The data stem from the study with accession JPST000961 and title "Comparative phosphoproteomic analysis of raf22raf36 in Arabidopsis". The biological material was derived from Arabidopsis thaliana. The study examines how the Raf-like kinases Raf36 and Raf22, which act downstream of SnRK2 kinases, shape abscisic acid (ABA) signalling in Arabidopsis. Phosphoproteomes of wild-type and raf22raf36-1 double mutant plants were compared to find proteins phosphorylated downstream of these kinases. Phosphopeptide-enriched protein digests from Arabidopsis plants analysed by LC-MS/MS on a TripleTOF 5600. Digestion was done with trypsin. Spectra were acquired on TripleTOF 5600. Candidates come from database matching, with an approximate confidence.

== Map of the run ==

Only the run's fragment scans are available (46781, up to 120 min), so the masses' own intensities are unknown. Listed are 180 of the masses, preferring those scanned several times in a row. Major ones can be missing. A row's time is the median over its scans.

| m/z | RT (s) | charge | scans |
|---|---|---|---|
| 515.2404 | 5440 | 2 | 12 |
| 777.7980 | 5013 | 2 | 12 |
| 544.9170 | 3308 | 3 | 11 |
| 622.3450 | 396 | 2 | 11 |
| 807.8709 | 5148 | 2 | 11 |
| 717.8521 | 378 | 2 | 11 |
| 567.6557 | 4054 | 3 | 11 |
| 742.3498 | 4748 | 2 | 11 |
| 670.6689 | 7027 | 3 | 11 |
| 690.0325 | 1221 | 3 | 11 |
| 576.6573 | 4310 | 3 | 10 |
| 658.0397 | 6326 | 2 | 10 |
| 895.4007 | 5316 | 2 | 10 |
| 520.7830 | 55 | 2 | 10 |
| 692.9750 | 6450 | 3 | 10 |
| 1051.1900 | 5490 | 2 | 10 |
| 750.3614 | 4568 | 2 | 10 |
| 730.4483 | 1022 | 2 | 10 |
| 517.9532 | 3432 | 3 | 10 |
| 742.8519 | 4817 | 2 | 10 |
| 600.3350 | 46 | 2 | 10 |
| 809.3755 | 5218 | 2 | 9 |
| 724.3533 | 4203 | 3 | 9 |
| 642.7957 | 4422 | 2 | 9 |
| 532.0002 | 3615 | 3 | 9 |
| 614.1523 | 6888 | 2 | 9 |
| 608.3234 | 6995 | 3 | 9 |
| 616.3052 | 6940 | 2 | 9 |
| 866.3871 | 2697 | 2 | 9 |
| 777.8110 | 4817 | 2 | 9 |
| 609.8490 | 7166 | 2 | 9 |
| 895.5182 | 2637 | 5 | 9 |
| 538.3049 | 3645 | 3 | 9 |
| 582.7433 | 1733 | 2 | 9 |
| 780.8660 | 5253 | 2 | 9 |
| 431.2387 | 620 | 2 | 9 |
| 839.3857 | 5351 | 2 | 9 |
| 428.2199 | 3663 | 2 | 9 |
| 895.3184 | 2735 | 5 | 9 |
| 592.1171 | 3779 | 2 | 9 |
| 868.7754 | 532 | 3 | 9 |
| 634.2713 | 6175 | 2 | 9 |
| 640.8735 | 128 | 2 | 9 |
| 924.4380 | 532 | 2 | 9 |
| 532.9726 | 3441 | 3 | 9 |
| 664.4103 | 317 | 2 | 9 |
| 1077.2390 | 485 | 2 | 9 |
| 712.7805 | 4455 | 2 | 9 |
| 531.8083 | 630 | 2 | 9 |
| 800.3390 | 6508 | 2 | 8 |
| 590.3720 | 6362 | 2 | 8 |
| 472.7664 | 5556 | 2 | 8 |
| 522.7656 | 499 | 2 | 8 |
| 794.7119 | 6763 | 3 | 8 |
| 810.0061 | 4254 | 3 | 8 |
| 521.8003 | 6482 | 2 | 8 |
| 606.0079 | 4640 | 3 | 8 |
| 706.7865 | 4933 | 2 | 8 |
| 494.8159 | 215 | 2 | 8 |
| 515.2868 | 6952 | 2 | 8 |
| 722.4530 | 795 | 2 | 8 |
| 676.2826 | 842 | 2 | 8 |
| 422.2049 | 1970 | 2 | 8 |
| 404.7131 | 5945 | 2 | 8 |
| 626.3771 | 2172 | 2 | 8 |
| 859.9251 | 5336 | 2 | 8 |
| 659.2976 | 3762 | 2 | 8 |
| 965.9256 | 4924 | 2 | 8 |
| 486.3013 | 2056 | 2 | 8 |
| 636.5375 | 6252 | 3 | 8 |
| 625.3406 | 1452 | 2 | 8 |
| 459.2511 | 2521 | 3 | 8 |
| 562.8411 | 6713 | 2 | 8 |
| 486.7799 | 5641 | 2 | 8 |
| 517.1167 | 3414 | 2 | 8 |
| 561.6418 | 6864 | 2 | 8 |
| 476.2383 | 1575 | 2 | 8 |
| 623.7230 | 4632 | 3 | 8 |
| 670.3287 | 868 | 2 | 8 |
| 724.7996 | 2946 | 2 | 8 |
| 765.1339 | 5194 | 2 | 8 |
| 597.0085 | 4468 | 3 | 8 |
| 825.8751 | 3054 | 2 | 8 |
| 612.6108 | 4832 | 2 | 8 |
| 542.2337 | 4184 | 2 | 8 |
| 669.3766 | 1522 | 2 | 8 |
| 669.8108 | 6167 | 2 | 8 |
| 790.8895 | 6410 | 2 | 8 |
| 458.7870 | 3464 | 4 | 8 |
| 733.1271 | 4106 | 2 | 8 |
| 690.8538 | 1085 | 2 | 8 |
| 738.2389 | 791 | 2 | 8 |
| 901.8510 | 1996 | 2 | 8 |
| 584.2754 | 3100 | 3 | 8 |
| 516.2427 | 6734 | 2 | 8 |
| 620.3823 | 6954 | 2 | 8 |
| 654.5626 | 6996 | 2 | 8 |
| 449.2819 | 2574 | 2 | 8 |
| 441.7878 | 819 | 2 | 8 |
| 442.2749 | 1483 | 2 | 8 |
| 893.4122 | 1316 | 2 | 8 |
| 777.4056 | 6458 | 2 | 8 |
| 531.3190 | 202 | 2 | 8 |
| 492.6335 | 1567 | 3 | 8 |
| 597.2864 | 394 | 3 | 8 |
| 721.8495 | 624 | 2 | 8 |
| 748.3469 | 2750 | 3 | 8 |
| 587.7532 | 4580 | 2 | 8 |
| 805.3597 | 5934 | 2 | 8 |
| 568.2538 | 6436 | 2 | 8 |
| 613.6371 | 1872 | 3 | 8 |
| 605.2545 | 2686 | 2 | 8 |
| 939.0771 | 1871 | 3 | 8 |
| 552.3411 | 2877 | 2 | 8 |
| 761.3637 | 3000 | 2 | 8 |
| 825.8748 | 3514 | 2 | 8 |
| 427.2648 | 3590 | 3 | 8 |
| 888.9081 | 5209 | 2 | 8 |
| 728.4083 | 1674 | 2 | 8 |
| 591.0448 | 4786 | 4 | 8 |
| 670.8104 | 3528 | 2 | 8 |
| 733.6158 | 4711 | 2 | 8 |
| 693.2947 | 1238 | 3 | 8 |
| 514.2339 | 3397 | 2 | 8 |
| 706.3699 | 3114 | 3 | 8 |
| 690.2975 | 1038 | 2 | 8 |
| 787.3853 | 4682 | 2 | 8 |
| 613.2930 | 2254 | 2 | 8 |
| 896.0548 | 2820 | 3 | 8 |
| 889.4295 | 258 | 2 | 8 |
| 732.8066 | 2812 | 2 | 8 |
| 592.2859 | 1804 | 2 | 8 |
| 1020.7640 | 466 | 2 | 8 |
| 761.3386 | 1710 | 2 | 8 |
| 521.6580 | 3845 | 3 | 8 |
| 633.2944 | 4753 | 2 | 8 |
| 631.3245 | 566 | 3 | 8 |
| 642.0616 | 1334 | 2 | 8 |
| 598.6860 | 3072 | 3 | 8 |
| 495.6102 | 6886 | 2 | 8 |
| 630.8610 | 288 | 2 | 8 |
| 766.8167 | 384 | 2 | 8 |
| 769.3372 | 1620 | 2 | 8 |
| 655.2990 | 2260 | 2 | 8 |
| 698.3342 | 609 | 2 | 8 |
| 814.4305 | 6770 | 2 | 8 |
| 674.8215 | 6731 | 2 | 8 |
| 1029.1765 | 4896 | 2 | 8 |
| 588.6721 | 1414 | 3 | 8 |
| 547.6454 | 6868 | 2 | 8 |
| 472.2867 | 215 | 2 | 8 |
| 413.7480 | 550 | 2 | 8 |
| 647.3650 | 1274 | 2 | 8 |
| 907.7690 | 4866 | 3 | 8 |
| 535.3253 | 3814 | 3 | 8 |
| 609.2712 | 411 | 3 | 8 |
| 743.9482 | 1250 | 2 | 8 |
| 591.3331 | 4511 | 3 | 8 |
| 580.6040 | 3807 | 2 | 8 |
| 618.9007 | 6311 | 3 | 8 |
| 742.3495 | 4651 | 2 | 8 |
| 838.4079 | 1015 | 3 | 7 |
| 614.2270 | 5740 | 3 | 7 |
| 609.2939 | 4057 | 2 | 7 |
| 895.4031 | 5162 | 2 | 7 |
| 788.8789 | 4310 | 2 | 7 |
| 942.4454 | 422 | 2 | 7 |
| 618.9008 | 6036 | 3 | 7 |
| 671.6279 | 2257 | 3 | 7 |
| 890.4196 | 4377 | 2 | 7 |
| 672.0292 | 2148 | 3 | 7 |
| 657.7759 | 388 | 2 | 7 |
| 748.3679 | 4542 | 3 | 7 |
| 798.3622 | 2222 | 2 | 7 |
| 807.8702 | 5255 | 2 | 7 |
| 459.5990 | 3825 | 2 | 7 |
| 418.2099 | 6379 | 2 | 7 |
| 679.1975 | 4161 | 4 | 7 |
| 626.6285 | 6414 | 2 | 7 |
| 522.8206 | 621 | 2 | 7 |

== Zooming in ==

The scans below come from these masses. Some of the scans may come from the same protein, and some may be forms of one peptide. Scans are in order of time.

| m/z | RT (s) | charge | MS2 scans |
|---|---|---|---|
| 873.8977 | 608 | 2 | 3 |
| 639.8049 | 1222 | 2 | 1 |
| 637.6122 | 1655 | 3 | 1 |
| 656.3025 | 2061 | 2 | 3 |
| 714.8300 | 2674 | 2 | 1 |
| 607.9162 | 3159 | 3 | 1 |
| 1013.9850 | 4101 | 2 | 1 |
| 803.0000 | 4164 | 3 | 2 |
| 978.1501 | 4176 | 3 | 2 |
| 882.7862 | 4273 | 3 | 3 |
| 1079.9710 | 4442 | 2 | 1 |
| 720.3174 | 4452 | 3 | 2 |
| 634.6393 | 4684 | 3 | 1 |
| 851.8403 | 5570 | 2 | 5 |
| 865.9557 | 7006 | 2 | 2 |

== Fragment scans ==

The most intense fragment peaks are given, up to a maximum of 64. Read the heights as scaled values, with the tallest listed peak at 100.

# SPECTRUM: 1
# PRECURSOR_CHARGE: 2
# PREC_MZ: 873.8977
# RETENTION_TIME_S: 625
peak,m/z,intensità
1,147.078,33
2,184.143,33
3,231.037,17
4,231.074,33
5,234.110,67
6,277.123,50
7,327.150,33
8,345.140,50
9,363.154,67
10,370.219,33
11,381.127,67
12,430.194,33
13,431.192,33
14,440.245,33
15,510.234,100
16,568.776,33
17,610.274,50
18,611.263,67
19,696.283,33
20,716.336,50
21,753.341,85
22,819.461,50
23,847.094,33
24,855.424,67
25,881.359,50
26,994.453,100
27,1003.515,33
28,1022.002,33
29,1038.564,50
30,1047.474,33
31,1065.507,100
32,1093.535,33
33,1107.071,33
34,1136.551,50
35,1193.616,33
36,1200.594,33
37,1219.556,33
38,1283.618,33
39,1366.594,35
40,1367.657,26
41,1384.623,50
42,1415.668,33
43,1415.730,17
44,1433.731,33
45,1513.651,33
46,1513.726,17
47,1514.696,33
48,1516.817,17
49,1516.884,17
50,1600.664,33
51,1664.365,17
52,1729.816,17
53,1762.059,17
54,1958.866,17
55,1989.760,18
Match: GRS[Phospho]PAFNALAATFESQ
Probability correct: 99%
From: Villin-4 (VLN4, O65570)
Peak identities:
- y1, 147.078
- y2, 234.110
- y3-H2O, 345.140
- y3, 363.154
- b3, 381.127
- b11^2+, 568.776
- b12-H2O^2+, 610.274
- y5, 611.263
- b6, 696.283
- y7, 753.341
- b8, 881.359
- b9, 994.453
- b11-H3PO4, 1038.564
- b10-H2O, 1047.474
- b10, 1065.507
- b12-H2O, 1219.556
- b13, 1384.623
- b14-H3PO4, 1415.730

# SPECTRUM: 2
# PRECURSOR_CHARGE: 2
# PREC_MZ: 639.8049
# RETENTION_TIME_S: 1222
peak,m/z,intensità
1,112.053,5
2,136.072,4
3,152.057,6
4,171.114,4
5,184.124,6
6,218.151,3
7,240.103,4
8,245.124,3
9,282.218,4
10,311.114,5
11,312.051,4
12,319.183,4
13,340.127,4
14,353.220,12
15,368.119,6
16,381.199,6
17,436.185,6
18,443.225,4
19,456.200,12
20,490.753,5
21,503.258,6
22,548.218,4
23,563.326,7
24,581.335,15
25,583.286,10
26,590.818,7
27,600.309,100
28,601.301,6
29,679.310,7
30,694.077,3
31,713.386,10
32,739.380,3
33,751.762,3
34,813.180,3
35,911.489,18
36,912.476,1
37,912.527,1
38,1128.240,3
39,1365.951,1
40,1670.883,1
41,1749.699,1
Match: SLS[Phospho]PTLPPSGSR
Probability correct: 80%
Could also be: S[Phospho]LSPTLPPSGSR 10%
Same sequence; the site is what is uncertain.
From: Probable serine/threonine protein kinase IREH1 (IREH1, F4J6F6)
Peak identities for the leading candidate:
- y2-NH3, 245.124
- a3, 340.127
- b3, 368.119
- y10-H3PO4^2+, 490.753
- y5, 503.258
- b5-H2O, 548.218
- b6-H3PO4, 581.335
- y6-NH3, 583.286
- p-H3PO4^2+, 590.818
- y6, 600.309
- b6, 679.310
- y7, 713.386
- y9, 911.489

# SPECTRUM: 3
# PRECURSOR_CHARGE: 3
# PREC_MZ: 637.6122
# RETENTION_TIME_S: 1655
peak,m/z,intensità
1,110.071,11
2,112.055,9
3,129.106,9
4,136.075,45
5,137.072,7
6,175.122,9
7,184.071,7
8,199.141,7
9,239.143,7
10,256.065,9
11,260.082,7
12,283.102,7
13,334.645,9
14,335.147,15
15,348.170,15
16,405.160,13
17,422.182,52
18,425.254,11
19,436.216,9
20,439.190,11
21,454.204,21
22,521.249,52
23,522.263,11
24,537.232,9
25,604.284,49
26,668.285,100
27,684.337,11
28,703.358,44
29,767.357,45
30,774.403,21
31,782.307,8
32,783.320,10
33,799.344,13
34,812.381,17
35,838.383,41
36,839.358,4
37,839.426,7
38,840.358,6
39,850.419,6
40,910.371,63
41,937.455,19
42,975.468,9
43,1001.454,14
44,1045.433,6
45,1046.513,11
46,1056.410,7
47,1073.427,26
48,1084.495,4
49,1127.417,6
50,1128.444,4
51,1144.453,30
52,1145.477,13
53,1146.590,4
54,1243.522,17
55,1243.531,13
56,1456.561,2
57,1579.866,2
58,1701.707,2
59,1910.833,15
Match: KGS[Phospho]GLSGDQYAVM[Oxidation]VSC[Carbamidomethyl]R
Probability correct: 55%
Could also be: KGSGLS[Phospho]GDQYAVM[Oxidation]VSC[Carbamidomethyl]R 45%
Same sequence; the site is what is uncertain.
From: Uncharacterized protein (C24_LOCUS13025, A0A5S9XD64)
Peak identities for the leading candidate:
- Y immonium, 136.075
- y1, 175.122
- y5^2+, 334.645
- y2, 335.147
- y3-NH3, 405.160
- y3, 422.182
- b5-H3PO4, 425.254
- y4, 521.249
- y5-CH4SO, 604.284
- y5, 668.285
- b8-H3PO4, 684.337
- y6-CH4SO, 703.358
- y6, 767.357
- b8, 782.307
- b9-H3PO4, 812.381
- y7, 838.383
- b9, 910.371
- y8-CH4SO, 937.455
- b10-H3PO4, 975.468
- y8, 1001.454
- a10, 1045.433
- b10-NH3, 1056.410
- b10, 1073.427
- b11, 1144.453
- b12, 1243.531

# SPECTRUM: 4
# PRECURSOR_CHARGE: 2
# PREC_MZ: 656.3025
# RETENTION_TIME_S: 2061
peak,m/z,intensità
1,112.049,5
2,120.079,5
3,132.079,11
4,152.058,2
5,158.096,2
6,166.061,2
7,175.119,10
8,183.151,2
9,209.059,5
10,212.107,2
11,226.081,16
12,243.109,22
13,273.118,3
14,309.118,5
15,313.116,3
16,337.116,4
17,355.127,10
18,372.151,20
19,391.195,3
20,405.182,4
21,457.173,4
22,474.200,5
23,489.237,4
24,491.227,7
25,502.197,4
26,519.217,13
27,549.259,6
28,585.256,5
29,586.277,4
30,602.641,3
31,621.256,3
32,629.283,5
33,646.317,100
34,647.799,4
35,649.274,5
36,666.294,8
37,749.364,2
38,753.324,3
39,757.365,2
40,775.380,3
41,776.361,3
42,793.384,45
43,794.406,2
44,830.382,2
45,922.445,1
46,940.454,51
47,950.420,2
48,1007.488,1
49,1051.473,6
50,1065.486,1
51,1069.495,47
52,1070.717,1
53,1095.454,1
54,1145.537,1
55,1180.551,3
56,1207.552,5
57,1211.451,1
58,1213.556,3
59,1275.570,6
Match: NQEFFPGTTDR
Probability correct: 99%
From: Protein BTR1 (BTR1, Q9LZ82)
Peak identities:
- F immonium, 120.079
- y1, 175.119
- b2-NH3, 226.081
- b2, 243.109
- y2-NH3, 273.118
- b3-NH3, 355.127
- b3, 372.151
- y3, 391.195
- a4, 491.227
- b4-NH3, 502.197
- b4, 519.217
- y5, 549.259
- y6-NH3, 629.283
- y6, 646.317
- b5, 666.294
- y7-H2O, 775.380
- y7-NH3, 776.361
- y7, 793.384
- y8-H2O, 922.445
- y8, 940.454
- y9-H2O, 1051.473
- y9, 1069.495

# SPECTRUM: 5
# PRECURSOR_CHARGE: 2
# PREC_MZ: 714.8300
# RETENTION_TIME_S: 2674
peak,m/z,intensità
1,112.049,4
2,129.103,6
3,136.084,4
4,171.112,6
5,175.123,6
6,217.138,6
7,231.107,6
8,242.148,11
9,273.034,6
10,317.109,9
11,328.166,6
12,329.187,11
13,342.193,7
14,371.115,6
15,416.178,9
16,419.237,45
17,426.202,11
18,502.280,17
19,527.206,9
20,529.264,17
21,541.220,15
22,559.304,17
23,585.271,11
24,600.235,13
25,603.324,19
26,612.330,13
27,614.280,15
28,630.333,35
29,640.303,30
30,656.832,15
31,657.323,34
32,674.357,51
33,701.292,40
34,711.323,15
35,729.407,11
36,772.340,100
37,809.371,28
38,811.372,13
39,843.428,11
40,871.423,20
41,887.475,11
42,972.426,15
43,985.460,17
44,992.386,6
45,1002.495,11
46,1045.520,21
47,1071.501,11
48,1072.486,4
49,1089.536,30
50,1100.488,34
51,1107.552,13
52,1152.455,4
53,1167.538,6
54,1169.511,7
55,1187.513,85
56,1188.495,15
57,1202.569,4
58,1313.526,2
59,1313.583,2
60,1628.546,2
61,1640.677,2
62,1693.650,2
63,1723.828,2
Match: GAISDNVATT[Phospho]PFR
Probability correct: 98%
From: Putative transcription elongation factor SPT5 homolog 1 (At4g08350, Q9STN3)
Peak identities:
- internal VA, 171.112
- b3, 242.148
- internal SDN, 317.109
- b4, 329.187
- internal SDNV, 416.178
- y3, 419.237
- b5-H2O, 426.202
- y4-H3PO4, 502.280
- b6-NH3, 541.220
- y5-H3PO4, 603.324
- b7-NH3, 640.303
- b7, 657.323
- y6-H3PO4, 674.357
- y5, 701.292
- b8-NH3, 711.323
- y6, 772.340
- y7, 871.423
- y8-H3PO4, 887.475
- y8, 985.460
- y9-H3PO4, 1002.495
- y10-H3PO4, 1089.536
- y9, 1100.488
- y10-H2O, 1169.511
- y10, 1187.513

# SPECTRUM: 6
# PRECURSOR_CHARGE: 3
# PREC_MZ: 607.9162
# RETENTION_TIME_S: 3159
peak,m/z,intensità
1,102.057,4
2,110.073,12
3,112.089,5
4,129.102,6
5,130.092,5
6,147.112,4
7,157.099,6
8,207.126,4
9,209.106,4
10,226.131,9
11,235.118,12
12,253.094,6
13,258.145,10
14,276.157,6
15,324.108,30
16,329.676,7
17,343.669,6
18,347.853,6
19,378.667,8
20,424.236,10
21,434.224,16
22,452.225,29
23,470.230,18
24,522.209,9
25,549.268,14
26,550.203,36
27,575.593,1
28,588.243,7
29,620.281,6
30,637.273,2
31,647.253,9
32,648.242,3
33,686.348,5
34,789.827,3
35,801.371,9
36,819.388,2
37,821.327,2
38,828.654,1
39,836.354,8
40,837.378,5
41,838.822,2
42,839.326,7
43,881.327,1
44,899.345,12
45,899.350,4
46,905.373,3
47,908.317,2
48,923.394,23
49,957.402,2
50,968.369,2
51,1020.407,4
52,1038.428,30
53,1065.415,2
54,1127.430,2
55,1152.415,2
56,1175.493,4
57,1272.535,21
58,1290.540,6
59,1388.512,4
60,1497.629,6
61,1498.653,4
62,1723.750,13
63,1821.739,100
Match: RS[Phospho]PEPHDSSEADSAEK
Probability correct: 99%
From: Protein BTR1 (BTR1, Q9LZ82)
Peak identities:
- H immonium, 110.073
- R-NH3 immonium, 112.089
- y1-H2O, 129.102
- y1, 147.112
- internal PH-CO, 207.126
- y4-NH3^2+, 209.106
- b2-H3PO4, 226.131
- internal PH, 235.118
- internal HD, 253.094
- y2-H2O, 258.145
- y2, 276.157
- b2, 324.108
- b6-H3PO4^2+, 343.669
- y4, 434.224
- b4-H3PO4, 452.225
- a4, 522.209
- b5-H3PO4, 549.268
- b4, 550.203
- y11^2+, 588.243
- y6, 620.281
- b5, 647.253
- b6-H3PO4, 686.348
- b7-H3PO4, 801.371
- y8, 836.354
- b7-H2O, 881.327
- b7, 899.345
- y9-H2O, 905.373
- y9, 923.394
- b8-H2O, 968.369
- y10-H2O, 1020.407
- y10, 1038.428
- y11, 1175.493
- y12, 1272.535
- b12-H3PO4, 1290.540
- b12, 1388.512
- y14, 1498.653
- p, 1821.739

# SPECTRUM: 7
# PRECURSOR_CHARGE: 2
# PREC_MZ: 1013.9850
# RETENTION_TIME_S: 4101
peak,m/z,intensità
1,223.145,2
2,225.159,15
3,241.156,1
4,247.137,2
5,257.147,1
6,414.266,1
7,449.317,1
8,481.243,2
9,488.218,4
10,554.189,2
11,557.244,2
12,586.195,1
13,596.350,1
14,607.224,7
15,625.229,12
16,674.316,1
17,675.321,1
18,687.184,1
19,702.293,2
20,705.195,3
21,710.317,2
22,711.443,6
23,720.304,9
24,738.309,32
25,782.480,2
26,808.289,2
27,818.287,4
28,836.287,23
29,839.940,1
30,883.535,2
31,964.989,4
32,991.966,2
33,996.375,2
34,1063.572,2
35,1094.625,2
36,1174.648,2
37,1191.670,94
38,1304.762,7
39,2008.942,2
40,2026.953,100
Match: SYSM[Oxidation]S[Phospho]ALPPNTAPVTGPIK
Probability correct: 40%
Could also be: SYS[Phospho]M[Oxidation]SALPPNTAPVTGPIK 35%; S[Phospho]YSM[Oxidation]SALPPNTAPVTGPIK 25%
Same sequence; the site is what is uncertain.
From: Uncharacterized protein (C24_LOCUS13025, A0A5S9XD64)
Peak identities for the leading candidate:
- y4, 414.266
- internal PPNTA, 481.243
- b5-H3PO4, 554.189
- y12^2+, 596.350
- b6-H3PO4, 625.229
- b6-H2O, 705.195
- y7, 711.443
- b7-H3PO4, 738.309
- y8, 782.480
- b7-H2O, 818.287
- b7, 836.287
- y17-H3PO4^2+, 839.940
- y9, 883.535
- p-H3PO4^2+, 964.989
- y11, 1094.625
- y12-NH3, 1174.648
- y12, 1191.670
- y13, 1304.762
- p, 2026.953

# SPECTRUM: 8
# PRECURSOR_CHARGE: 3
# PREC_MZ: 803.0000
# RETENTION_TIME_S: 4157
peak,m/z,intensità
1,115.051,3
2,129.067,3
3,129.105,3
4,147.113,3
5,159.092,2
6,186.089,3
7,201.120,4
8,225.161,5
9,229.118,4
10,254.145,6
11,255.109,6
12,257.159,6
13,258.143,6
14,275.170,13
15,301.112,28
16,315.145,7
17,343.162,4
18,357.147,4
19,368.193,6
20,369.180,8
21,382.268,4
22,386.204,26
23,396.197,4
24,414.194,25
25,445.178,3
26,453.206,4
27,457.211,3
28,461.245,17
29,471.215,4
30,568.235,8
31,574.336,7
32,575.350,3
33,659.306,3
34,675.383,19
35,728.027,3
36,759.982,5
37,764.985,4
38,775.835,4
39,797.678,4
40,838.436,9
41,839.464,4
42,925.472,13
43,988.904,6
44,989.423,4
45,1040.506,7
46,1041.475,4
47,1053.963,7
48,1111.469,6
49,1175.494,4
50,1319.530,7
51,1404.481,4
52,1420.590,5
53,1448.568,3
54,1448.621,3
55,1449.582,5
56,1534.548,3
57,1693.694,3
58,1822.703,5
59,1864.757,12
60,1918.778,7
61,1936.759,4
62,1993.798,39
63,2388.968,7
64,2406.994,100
Match: GGADLGNGDTTC[Glutathione]DSYTLWQK
Probability correct: 90%
From: Myrosinase 1 (TGG1, P37702)
Peak identities:
- b2, 115.051
- y1, 147.113
- W immonium, 159.092
- b3, 186.089
- internal DL-CO, 201.120
- internal DL, 229.118
- y2-H2O, 257.159
- y2-NH3, 258.143
- y2, 275.170
- b4, 301.112
- internal WQ, 315.145
- a5, 386.204
- b5, 414.194
- b6-H2O, 453.206
- y3, 461.245
- b6, 471.215
- b7-NH3, 568.235
- y4, 574.336
- y5, 675.383
- y18^3+, 764.985
- y6, 838.436
- y7, 925.472
- y15-NH3^2+, 988.904
- y8, 1040.506
- y17^2+, 1111.469
- y19^2+, 1175.494
- y9, 1448.568
- y9 iso1, 1449.582
- y13, 1822.703
- y14-H2O, 1918.778
- y14, 1936.759
- y15, 1993.798

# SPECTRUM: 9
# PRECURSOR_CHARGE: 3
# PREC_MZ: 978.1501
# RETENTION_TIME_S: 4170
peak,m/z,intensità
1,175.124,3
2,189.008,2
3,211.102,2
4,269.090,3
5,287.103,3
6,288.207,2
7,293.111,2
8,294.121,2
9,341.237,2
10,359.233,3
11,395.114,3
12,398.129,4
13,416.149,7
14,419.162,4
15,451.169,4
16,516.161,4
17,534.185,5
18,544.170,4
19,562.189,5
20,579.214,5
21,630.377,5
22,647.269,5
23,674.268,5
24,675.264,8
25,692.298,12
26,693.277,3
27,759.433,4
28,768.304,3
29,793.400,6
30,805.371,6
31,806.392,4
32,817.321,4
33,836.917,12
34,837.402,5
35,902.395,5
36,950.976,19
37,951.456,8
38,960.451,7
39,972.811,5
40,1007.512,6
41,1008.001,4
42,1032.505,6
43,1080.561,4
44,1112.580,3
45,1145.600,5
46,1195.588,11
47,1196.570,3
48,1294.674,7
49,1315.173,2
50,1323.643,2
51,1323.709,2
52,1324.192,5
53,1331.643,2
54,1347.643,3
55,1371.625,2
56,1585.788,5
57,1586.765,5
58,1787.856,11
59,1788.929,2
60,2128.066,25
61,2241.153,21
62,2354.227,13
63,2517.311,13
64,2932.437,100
Match: DGNEYLINLIDSPGHVDFSSEVTAALR
Probability correct: 99%
From: Elongation factor 2 (LOS1, Q9ASR1)
Peak identities:
- b3-H2O, 269.090
- b3, 287.103
- y2, 288.207
- internal EY, 293.111
- y3, 359.233
- b4-H2O, 398.129
- b4, 416.149
- b5-NH3, 562.189
- b5, 579.214
- b6-H2O, 674.268
- b6-NH3, 675.264
- b6, 692.298
- y7, 759.433
- y15^2+, 793.400
- b7, 805.371
- y16^2+, 836.917
- b8-NH3, 902.395
- y18^2+, 950.976
- y19^2+, 1007.512
- b9, 1032.505
- y10, 1080.561
- y21-NH3^2+, 1112.580
- b10, 1145.600
- y11, 1195.588
- y12, 1294.674
- y24-NH3^2+, 1315.173
- b12, 1347.643
- y15, 1585.788
- y17, 1787.856
- y20, 2128.066
- y21, 2241.153
- y22, 2354.227
- y23, 2517.311
- p, 2932.437

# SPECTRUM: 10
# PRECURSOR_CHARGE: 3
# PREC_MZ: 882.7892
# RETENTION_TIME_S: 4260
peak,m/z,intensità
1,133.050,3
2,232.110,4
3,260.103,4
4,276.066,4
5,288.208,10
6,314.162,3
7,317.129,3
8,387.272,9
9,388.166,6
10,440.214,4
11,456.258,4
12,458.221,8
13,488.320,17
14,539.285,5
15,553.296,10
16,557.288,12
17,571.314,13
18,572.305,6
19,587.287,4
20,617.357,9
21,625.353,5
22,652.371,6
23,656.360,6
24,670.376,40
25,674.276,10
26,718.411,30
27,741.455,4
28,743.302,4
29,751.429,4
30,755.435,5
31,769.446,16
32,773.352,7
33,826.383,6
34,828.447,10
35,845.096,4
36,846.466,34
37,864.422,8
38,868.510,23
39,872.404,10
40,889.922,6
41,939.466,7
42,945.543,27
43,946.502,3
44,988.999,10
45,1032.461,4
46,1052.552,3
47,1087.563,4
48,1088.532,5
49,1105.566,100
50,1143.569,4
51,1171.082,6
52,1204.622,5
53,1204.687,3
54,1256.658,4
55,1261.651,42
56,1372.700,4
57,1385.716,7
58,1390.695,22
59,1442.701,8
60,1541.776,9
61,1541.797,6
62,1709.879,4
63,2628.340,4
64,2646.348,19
Match: ITDGALVVVDC[Carbamidomethyl]IEGVC[Carbamidomethyl]VQTETVLR
Probability correct: 99%
From: Elongation factor 2 (LOS1, Q9ASR1)
Peak identities:
- internal DC[Carbamidomethyl], 276.066
- y2, 288.208
- internal GVC[Carbamidomethyl], 317.129
- y3, 387.272
- internal C[Carbamidomethyl]VQ, 388.166
- b5-H2O, 440.214
- b5, 458.221
- y4, 488.320
- y9^2+, 553.296
- b6, 571.314
- y5, 617.357
- b7-H2O, 652.371
- b7, 670.376
- y6, 718.411
- a8, 741.455
- b8-H2O, 751.429
- b8, 769.446
- y7-H2O, 828.447
- y23^3+, 845.096
- y7, 846.466
- b9, 868.510
- y15^2+, 889.922
- y16^2+, 939.466
- y8, 945.543
- y17^2+, 988.999
- y9-H2O, 1087.563
- y9-NH3, 1088.532
- y9, 1105.566
- b11, 1143.569
- y10, 1204.622
- b12, 1256.658
- y11, 1261.651
- y12-H2O, 1372.700
- b13, 1385.716
- y12, 1390.695
- b14, 1442.701
- b15, 1541.797
- p, 2646.348

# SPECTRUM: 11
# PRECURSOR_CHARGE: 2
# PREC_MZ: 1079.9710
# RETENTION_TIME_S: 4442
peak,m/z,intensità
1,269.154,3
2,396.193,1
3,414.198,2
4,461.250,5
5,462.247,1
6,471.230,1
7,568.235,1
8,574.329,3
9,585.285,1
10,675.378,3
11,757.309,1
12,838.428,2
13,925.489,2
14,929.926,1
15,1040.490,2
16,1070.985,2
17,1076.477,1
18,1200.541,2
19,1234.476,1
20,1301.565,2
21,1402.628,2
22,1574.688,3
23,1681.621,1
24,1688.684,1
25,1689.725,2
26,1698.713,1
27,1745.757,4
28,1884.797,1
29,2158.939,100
Relative to scan 8, the neutral mass is about 248.05 Da lighter. Recurring here: that scan's b5, y3, y4, y5, y7 and y8. Shifted by that mass: that scan's y9 to 1200.541, y15 to 1745.757.
Match: GGADLGNGDTTC[Carbamidomethyl]DSYTLWQK
Probability correct: 99%
From: Myrosinase 1 (TGG1, P37702)
Peak identities:
- b5-H2O, 396.193
- b5, 414.198
- y3, 461.250
- b7-NH3, 568.235
- y4, 574.329
- y5, 675.378
- b9, 757.309
- y7, 925.489
- y16^2+, 929.926
- y8, 1040.490
- p-H2O^2+, 1070.985
- y9, 1200.541
- b13, 1234.476
- y10, 1301.565
- y11, 1402.628
- y13, 1574.688
- b17, 1698.713
- y15, 1745.757
- b18, 1884.797
- p, 2158.939

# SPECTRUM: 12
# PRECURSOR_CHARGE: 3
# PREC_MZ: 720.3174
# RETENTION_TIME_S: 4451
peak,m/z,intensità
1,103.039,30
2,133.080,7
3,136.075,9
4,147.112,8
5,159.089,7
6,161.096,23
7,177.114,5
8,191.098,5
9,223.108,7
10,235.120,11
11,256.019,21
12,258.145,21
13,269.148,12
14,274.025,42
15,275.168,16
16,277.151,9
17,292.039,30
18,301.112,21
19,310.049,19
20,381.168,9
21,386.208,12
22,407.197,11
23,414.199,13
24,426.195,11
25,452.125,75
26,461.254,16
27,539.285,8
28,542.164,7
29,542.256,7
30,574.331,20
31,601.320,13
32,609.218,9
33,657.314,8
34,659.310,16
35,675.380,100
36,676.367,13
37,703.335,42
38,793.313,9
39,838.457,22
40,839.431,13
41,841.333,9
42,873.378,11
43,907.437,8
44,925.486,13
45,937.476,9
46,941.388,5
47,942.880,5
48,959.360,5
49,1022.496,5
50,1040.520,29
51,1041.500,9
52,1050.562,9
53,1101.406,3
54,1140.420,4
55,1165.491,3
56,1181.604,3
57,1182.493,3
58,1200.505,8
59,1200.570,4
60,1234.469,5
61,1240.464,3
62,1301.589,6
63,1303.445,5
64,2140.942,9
The same neutral mass as scan 11, at another charge and at about the same time. Shared peaks include that scan's b5, b13, y3, y4, y5, y7 and y10.
Match: GGADLGNGDTTC[Carbamidomethyl]DSYTLWQK
Probability correct: 99%
From: Myrosinase 1 (TGG1, P37702)
Peak identities:
- Y immonium, 136.075
- y1, 147.112
- W immonium, 159.089
- y2-NH3, 258.145
- y2, 275.168
- b4, 301.112
- b5, 414.199
- y3, 461.254
- y4, 574.331
- y5, 675.380
- y6, 838.457
- b10-NH3, 841.333
- y15^2+, 873.378
- y7, 925.486
- b11-H2O, 941.388
- y8-H2O, 1022.496
- y8, 1040.520
- b12-H2O, 1101.406
- b13, 1234.469
- y10, 1301.589

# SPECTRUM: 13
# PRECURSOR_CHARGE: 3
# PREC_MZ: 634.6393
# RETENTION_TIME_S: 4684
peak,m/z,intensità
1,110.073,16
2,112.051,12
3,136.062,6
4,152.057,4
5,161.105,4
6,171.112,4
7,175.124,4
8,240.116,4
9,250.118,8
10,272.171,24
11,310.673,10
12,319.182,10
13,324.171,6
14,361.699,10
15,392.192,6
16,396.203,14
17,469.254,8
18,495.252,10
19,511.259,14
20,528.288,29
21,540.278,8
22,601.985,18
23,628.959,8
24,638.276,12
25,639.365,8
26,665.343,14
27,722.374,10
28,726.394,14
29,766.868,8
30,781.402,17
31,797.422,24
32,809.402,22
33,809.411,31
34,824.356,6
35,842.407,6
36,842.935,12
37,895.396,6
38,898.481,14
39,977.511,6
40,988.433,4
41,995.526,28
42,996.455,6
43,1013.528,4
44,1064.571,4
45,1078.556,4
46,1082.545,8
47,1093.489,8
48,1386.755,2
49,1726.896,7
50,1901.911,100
Match: RISGNHGSPTASVAQS[Phospho]PR
Probability correct: 99%
From: La-related protein 1C (LARP1C, Q94K80)
Peak identities:
- H immonium, 110.073
- internal VA, 171.112
- y2, 272.171
- b6-H2O^2+, 324.171
- b8-H2O^2+, 396.203
- y4-H3PO4, 469.254
- b10-H2O^2+, 495.252
- b5-NH3, 511.259
- b5, 528.288
- p-H3PO4^3+, 601.985
- p-NH3^3+, 628.959
- y5, 638.276
- y6-H3PO4, 639.365
- b6, 665.343
- b7, 722.374
- y7-H3PO4, 726.394
- b16-H3PO4^2+, 766.868
- a8, 781.402
- y8-H3PO4, 797.422
- b8, 809.402
- y7, 824.356
- y8, 895.396
- y9-H3PO4, 898.481
- y10-H3PO4, 995.526
- y9, 996.455
- b11, 1078.556
- y11-H3PO4, 1082.545
- y10, 1093.489

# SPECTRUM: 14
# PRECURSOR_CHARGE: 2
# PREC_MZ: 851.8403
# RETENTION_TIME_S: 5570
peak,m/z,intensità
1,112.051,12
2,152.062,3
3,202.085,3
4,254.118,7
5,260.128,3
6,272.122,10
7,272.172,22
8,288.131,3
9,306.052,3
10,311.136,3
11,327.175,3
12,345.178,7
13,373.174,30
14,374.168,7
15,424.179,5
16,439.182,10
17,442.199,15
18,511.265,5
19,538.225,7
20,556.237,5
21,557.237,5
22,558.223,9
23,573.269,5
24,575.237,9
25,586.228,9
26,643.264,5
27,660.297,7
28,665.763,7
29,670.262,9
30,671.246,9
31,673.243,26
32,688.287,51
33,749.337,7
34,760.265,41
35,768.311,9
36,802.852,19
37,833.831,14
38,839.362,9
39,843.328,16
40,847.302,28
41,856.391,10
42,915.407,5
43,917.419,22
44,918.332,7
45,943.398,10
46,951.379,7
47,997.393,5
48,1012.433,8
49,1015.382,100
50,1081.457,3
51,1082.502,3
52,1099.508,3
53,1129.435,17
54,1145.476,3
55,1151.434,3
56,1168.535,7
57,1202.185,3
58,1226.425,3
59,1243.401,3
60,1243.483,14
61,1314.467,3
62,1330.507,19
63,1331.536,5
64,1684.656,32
Match: [Acetyl]-ASATSNNPASSSM[Oxidation]S[Phospho]PR
Probability correct: 90%
Could also be: [Acetyl]-ASATSNNPASSS[Phospho]M[Oxidation]SPR 5%
Same sequence; the site is what is uncertain.
From: La-related protein 1C (LARP1C, Q94K80)
Peak identities for the leading candidate:
- internal SN, 202.085
- b3-H2O, 254.118
- b3, 272.122
- y2, 272.172
- a4, 345.178
- b4, 373.174
- internal ATSN, 374.168
- b5-H2O, 442.199
- b6-H2O, 556.237
- a7, 660.297
- y12^2+, 665.763
- y5, 673.243
- b7, 688.287
- y7-H3PO4, 749.337
- y6, 760.265
- b8-NH3, 768.311
- p-H3PO4^2+, 802.852
- b9-NH3, 839.362
- p-NH3^2+, 843.328
- y7, 847.302
- b9, 856.391
- y9-H3PO4, 917.419
- y8, 918.332
- b10, 943.398
- y9-H2O, 997.393
- b11-H2O, 1012.433
- y9, 1015.382
- y10, 1129.435
- y11, 1243.483
- y12, 1330.507

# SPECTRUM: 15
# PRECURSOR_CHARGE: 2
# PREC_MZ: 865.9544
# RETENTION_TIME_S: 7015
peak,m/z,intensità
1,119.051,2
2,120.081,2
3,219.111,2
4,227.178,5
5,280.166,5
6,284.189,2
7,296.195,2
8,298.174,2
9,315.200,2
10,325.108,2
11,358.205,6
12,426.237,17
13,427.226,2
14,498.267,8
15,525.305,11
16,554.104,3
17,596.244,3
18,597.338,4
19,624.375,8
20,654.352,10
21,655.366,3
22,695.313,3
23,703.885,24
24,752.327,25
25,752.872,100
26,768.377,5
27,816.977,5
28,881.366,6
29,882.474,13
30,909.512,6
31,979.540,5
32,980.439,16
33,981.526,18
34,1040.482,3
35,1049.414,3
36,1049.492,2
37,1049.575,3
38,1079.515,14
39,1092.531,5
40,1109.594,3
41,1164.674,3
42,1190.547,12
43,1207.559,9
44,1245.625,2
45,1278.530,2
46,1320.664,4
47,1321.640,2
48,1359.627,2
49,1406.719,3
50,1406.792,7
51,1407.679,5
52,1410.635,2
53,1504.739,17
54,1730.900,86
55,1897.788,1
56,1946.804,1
Match: LIPSLQVVEGVAS[Phospho]PNK
Probability correct: 99%
From: Mediator of RNA polymerase II transcription subunit 14 (MED14, Q9SR02)
Peak identities:
- b2, 227.178
- internal IPS-H2O, 280.166
- internal IPS, 298.174
- y3, 358.205
- internal PSLQ, 426.237
- y4-H3PO4, 427.226
- y5-H3PO4, 498.267
- internal PSLQV, 525.305
- y5, 596.244
- y6-H3PO4, 597.338
- y7-H3PO4, 654.352
- y13-H3PO4^2+, 655.366
- y6, 695.313
- y14-H3PO4^2+, 703.885
- y7, 752.327
- y14^2+, 752.872
- p-H3PO4^2+, 816.977
- y8, 881.366
- y9-H3PO4, 882.474
- y9, 980.439
- y10-H3PO4, 981.526
- y10, 1079.515
- y11-H3PO4, 1109.594
- y11-NH3, 1190.547
- y11, 1207.559
- y12, 1320.664
- y13, 1407.679
- y14, 1504.739
- p, 1730.900

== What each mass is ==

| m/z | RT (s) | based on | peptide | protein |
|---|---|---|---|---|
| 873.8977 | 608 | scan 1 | GRS[Phospho]PAFNALAATFESQ | VLN4 |
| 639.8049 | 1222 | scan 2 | SLS[Phospho]PTLPPSGSR (site uncertain) | IREH1 |
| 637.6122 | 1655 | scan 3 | KGS[Phospho]GLSGDQYAVM[Oxidation]VSC[Carbamidomethyl]R (site uncertain) | Uncharacterized protein (A0A5S9XD64) |
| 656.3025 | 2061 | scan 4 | NQEFFPGTTDR | BTR1 |
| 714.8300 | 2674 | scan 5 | GAISDNVATT[Phospho]PFR | At4g08350 |
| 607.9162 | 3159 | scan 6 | RS[Phospho]PEPHDSSEADSAEK | BTR1 |
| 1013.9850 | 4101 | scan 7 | SYSM[Oxidation]S[Phospho]ALPPNTAPVTGPIK (site uncertain) | Uncharacterized protein (A0A5S9XD64) |
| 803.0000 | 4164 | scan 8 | GGADLGNGDTTC[Glutathione]DSYTLWQK | TGG1 |
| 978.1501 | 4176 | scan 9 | DGNEYLINLIDSPGHVDFSSEVTAALR | LOS1 |
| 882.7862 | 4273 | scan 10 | ITDGALVVVDC[Carbamidomethyl]IEGVC[Carbamidomethyl]VQTETVLR | LOS1 |
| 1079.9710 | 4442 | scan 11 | GGADLGNGDTTC[Carbamidomethyl]DSYTLWQK | TGG1 |
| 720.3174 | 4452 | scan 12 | GGADLGNGDTTC[Carbamidomethyl]DSYTLWQK | TGG1 |
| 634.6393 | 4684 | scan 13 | RISGNHGSPTASVAQS[Phospho]PR | LARP1C |
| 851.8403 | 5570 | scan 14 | [Acetyl]-ASATSNNPASSSM[Oxidation]S[Phospho]PR (site uncertain) | LARP1C |
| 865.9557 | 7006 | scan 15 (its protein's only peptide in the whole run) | LIPSLQVVEGVAS[Phospho]PNK | MED14 (rests on one peptide) |

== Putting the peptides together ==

- Scans 3 and 7: 2 peptides of Uncharacterized protein (C24_LOCUS13025, A0A5S9XD64). These scans cover residues 400-418 and 604-620 of its 838 residues.
- Scans 4 and 6: 2 peptides of Protein BTR1 (BTR1, Q9LZ82). These scans cover residues 18-33 and 73-83 of its 313 residues.
- Scans 9 and 10: 2 peptides of Elongation factor 2 (LOS1, Q9ASR1). These scans cover residues 94-144 of its 843 residues.
- Scans 13 and 14: 2 peptides of La-related protein 1C (LARP1C, Q94K80). These scans cover residues 2-35 of its 523 residues.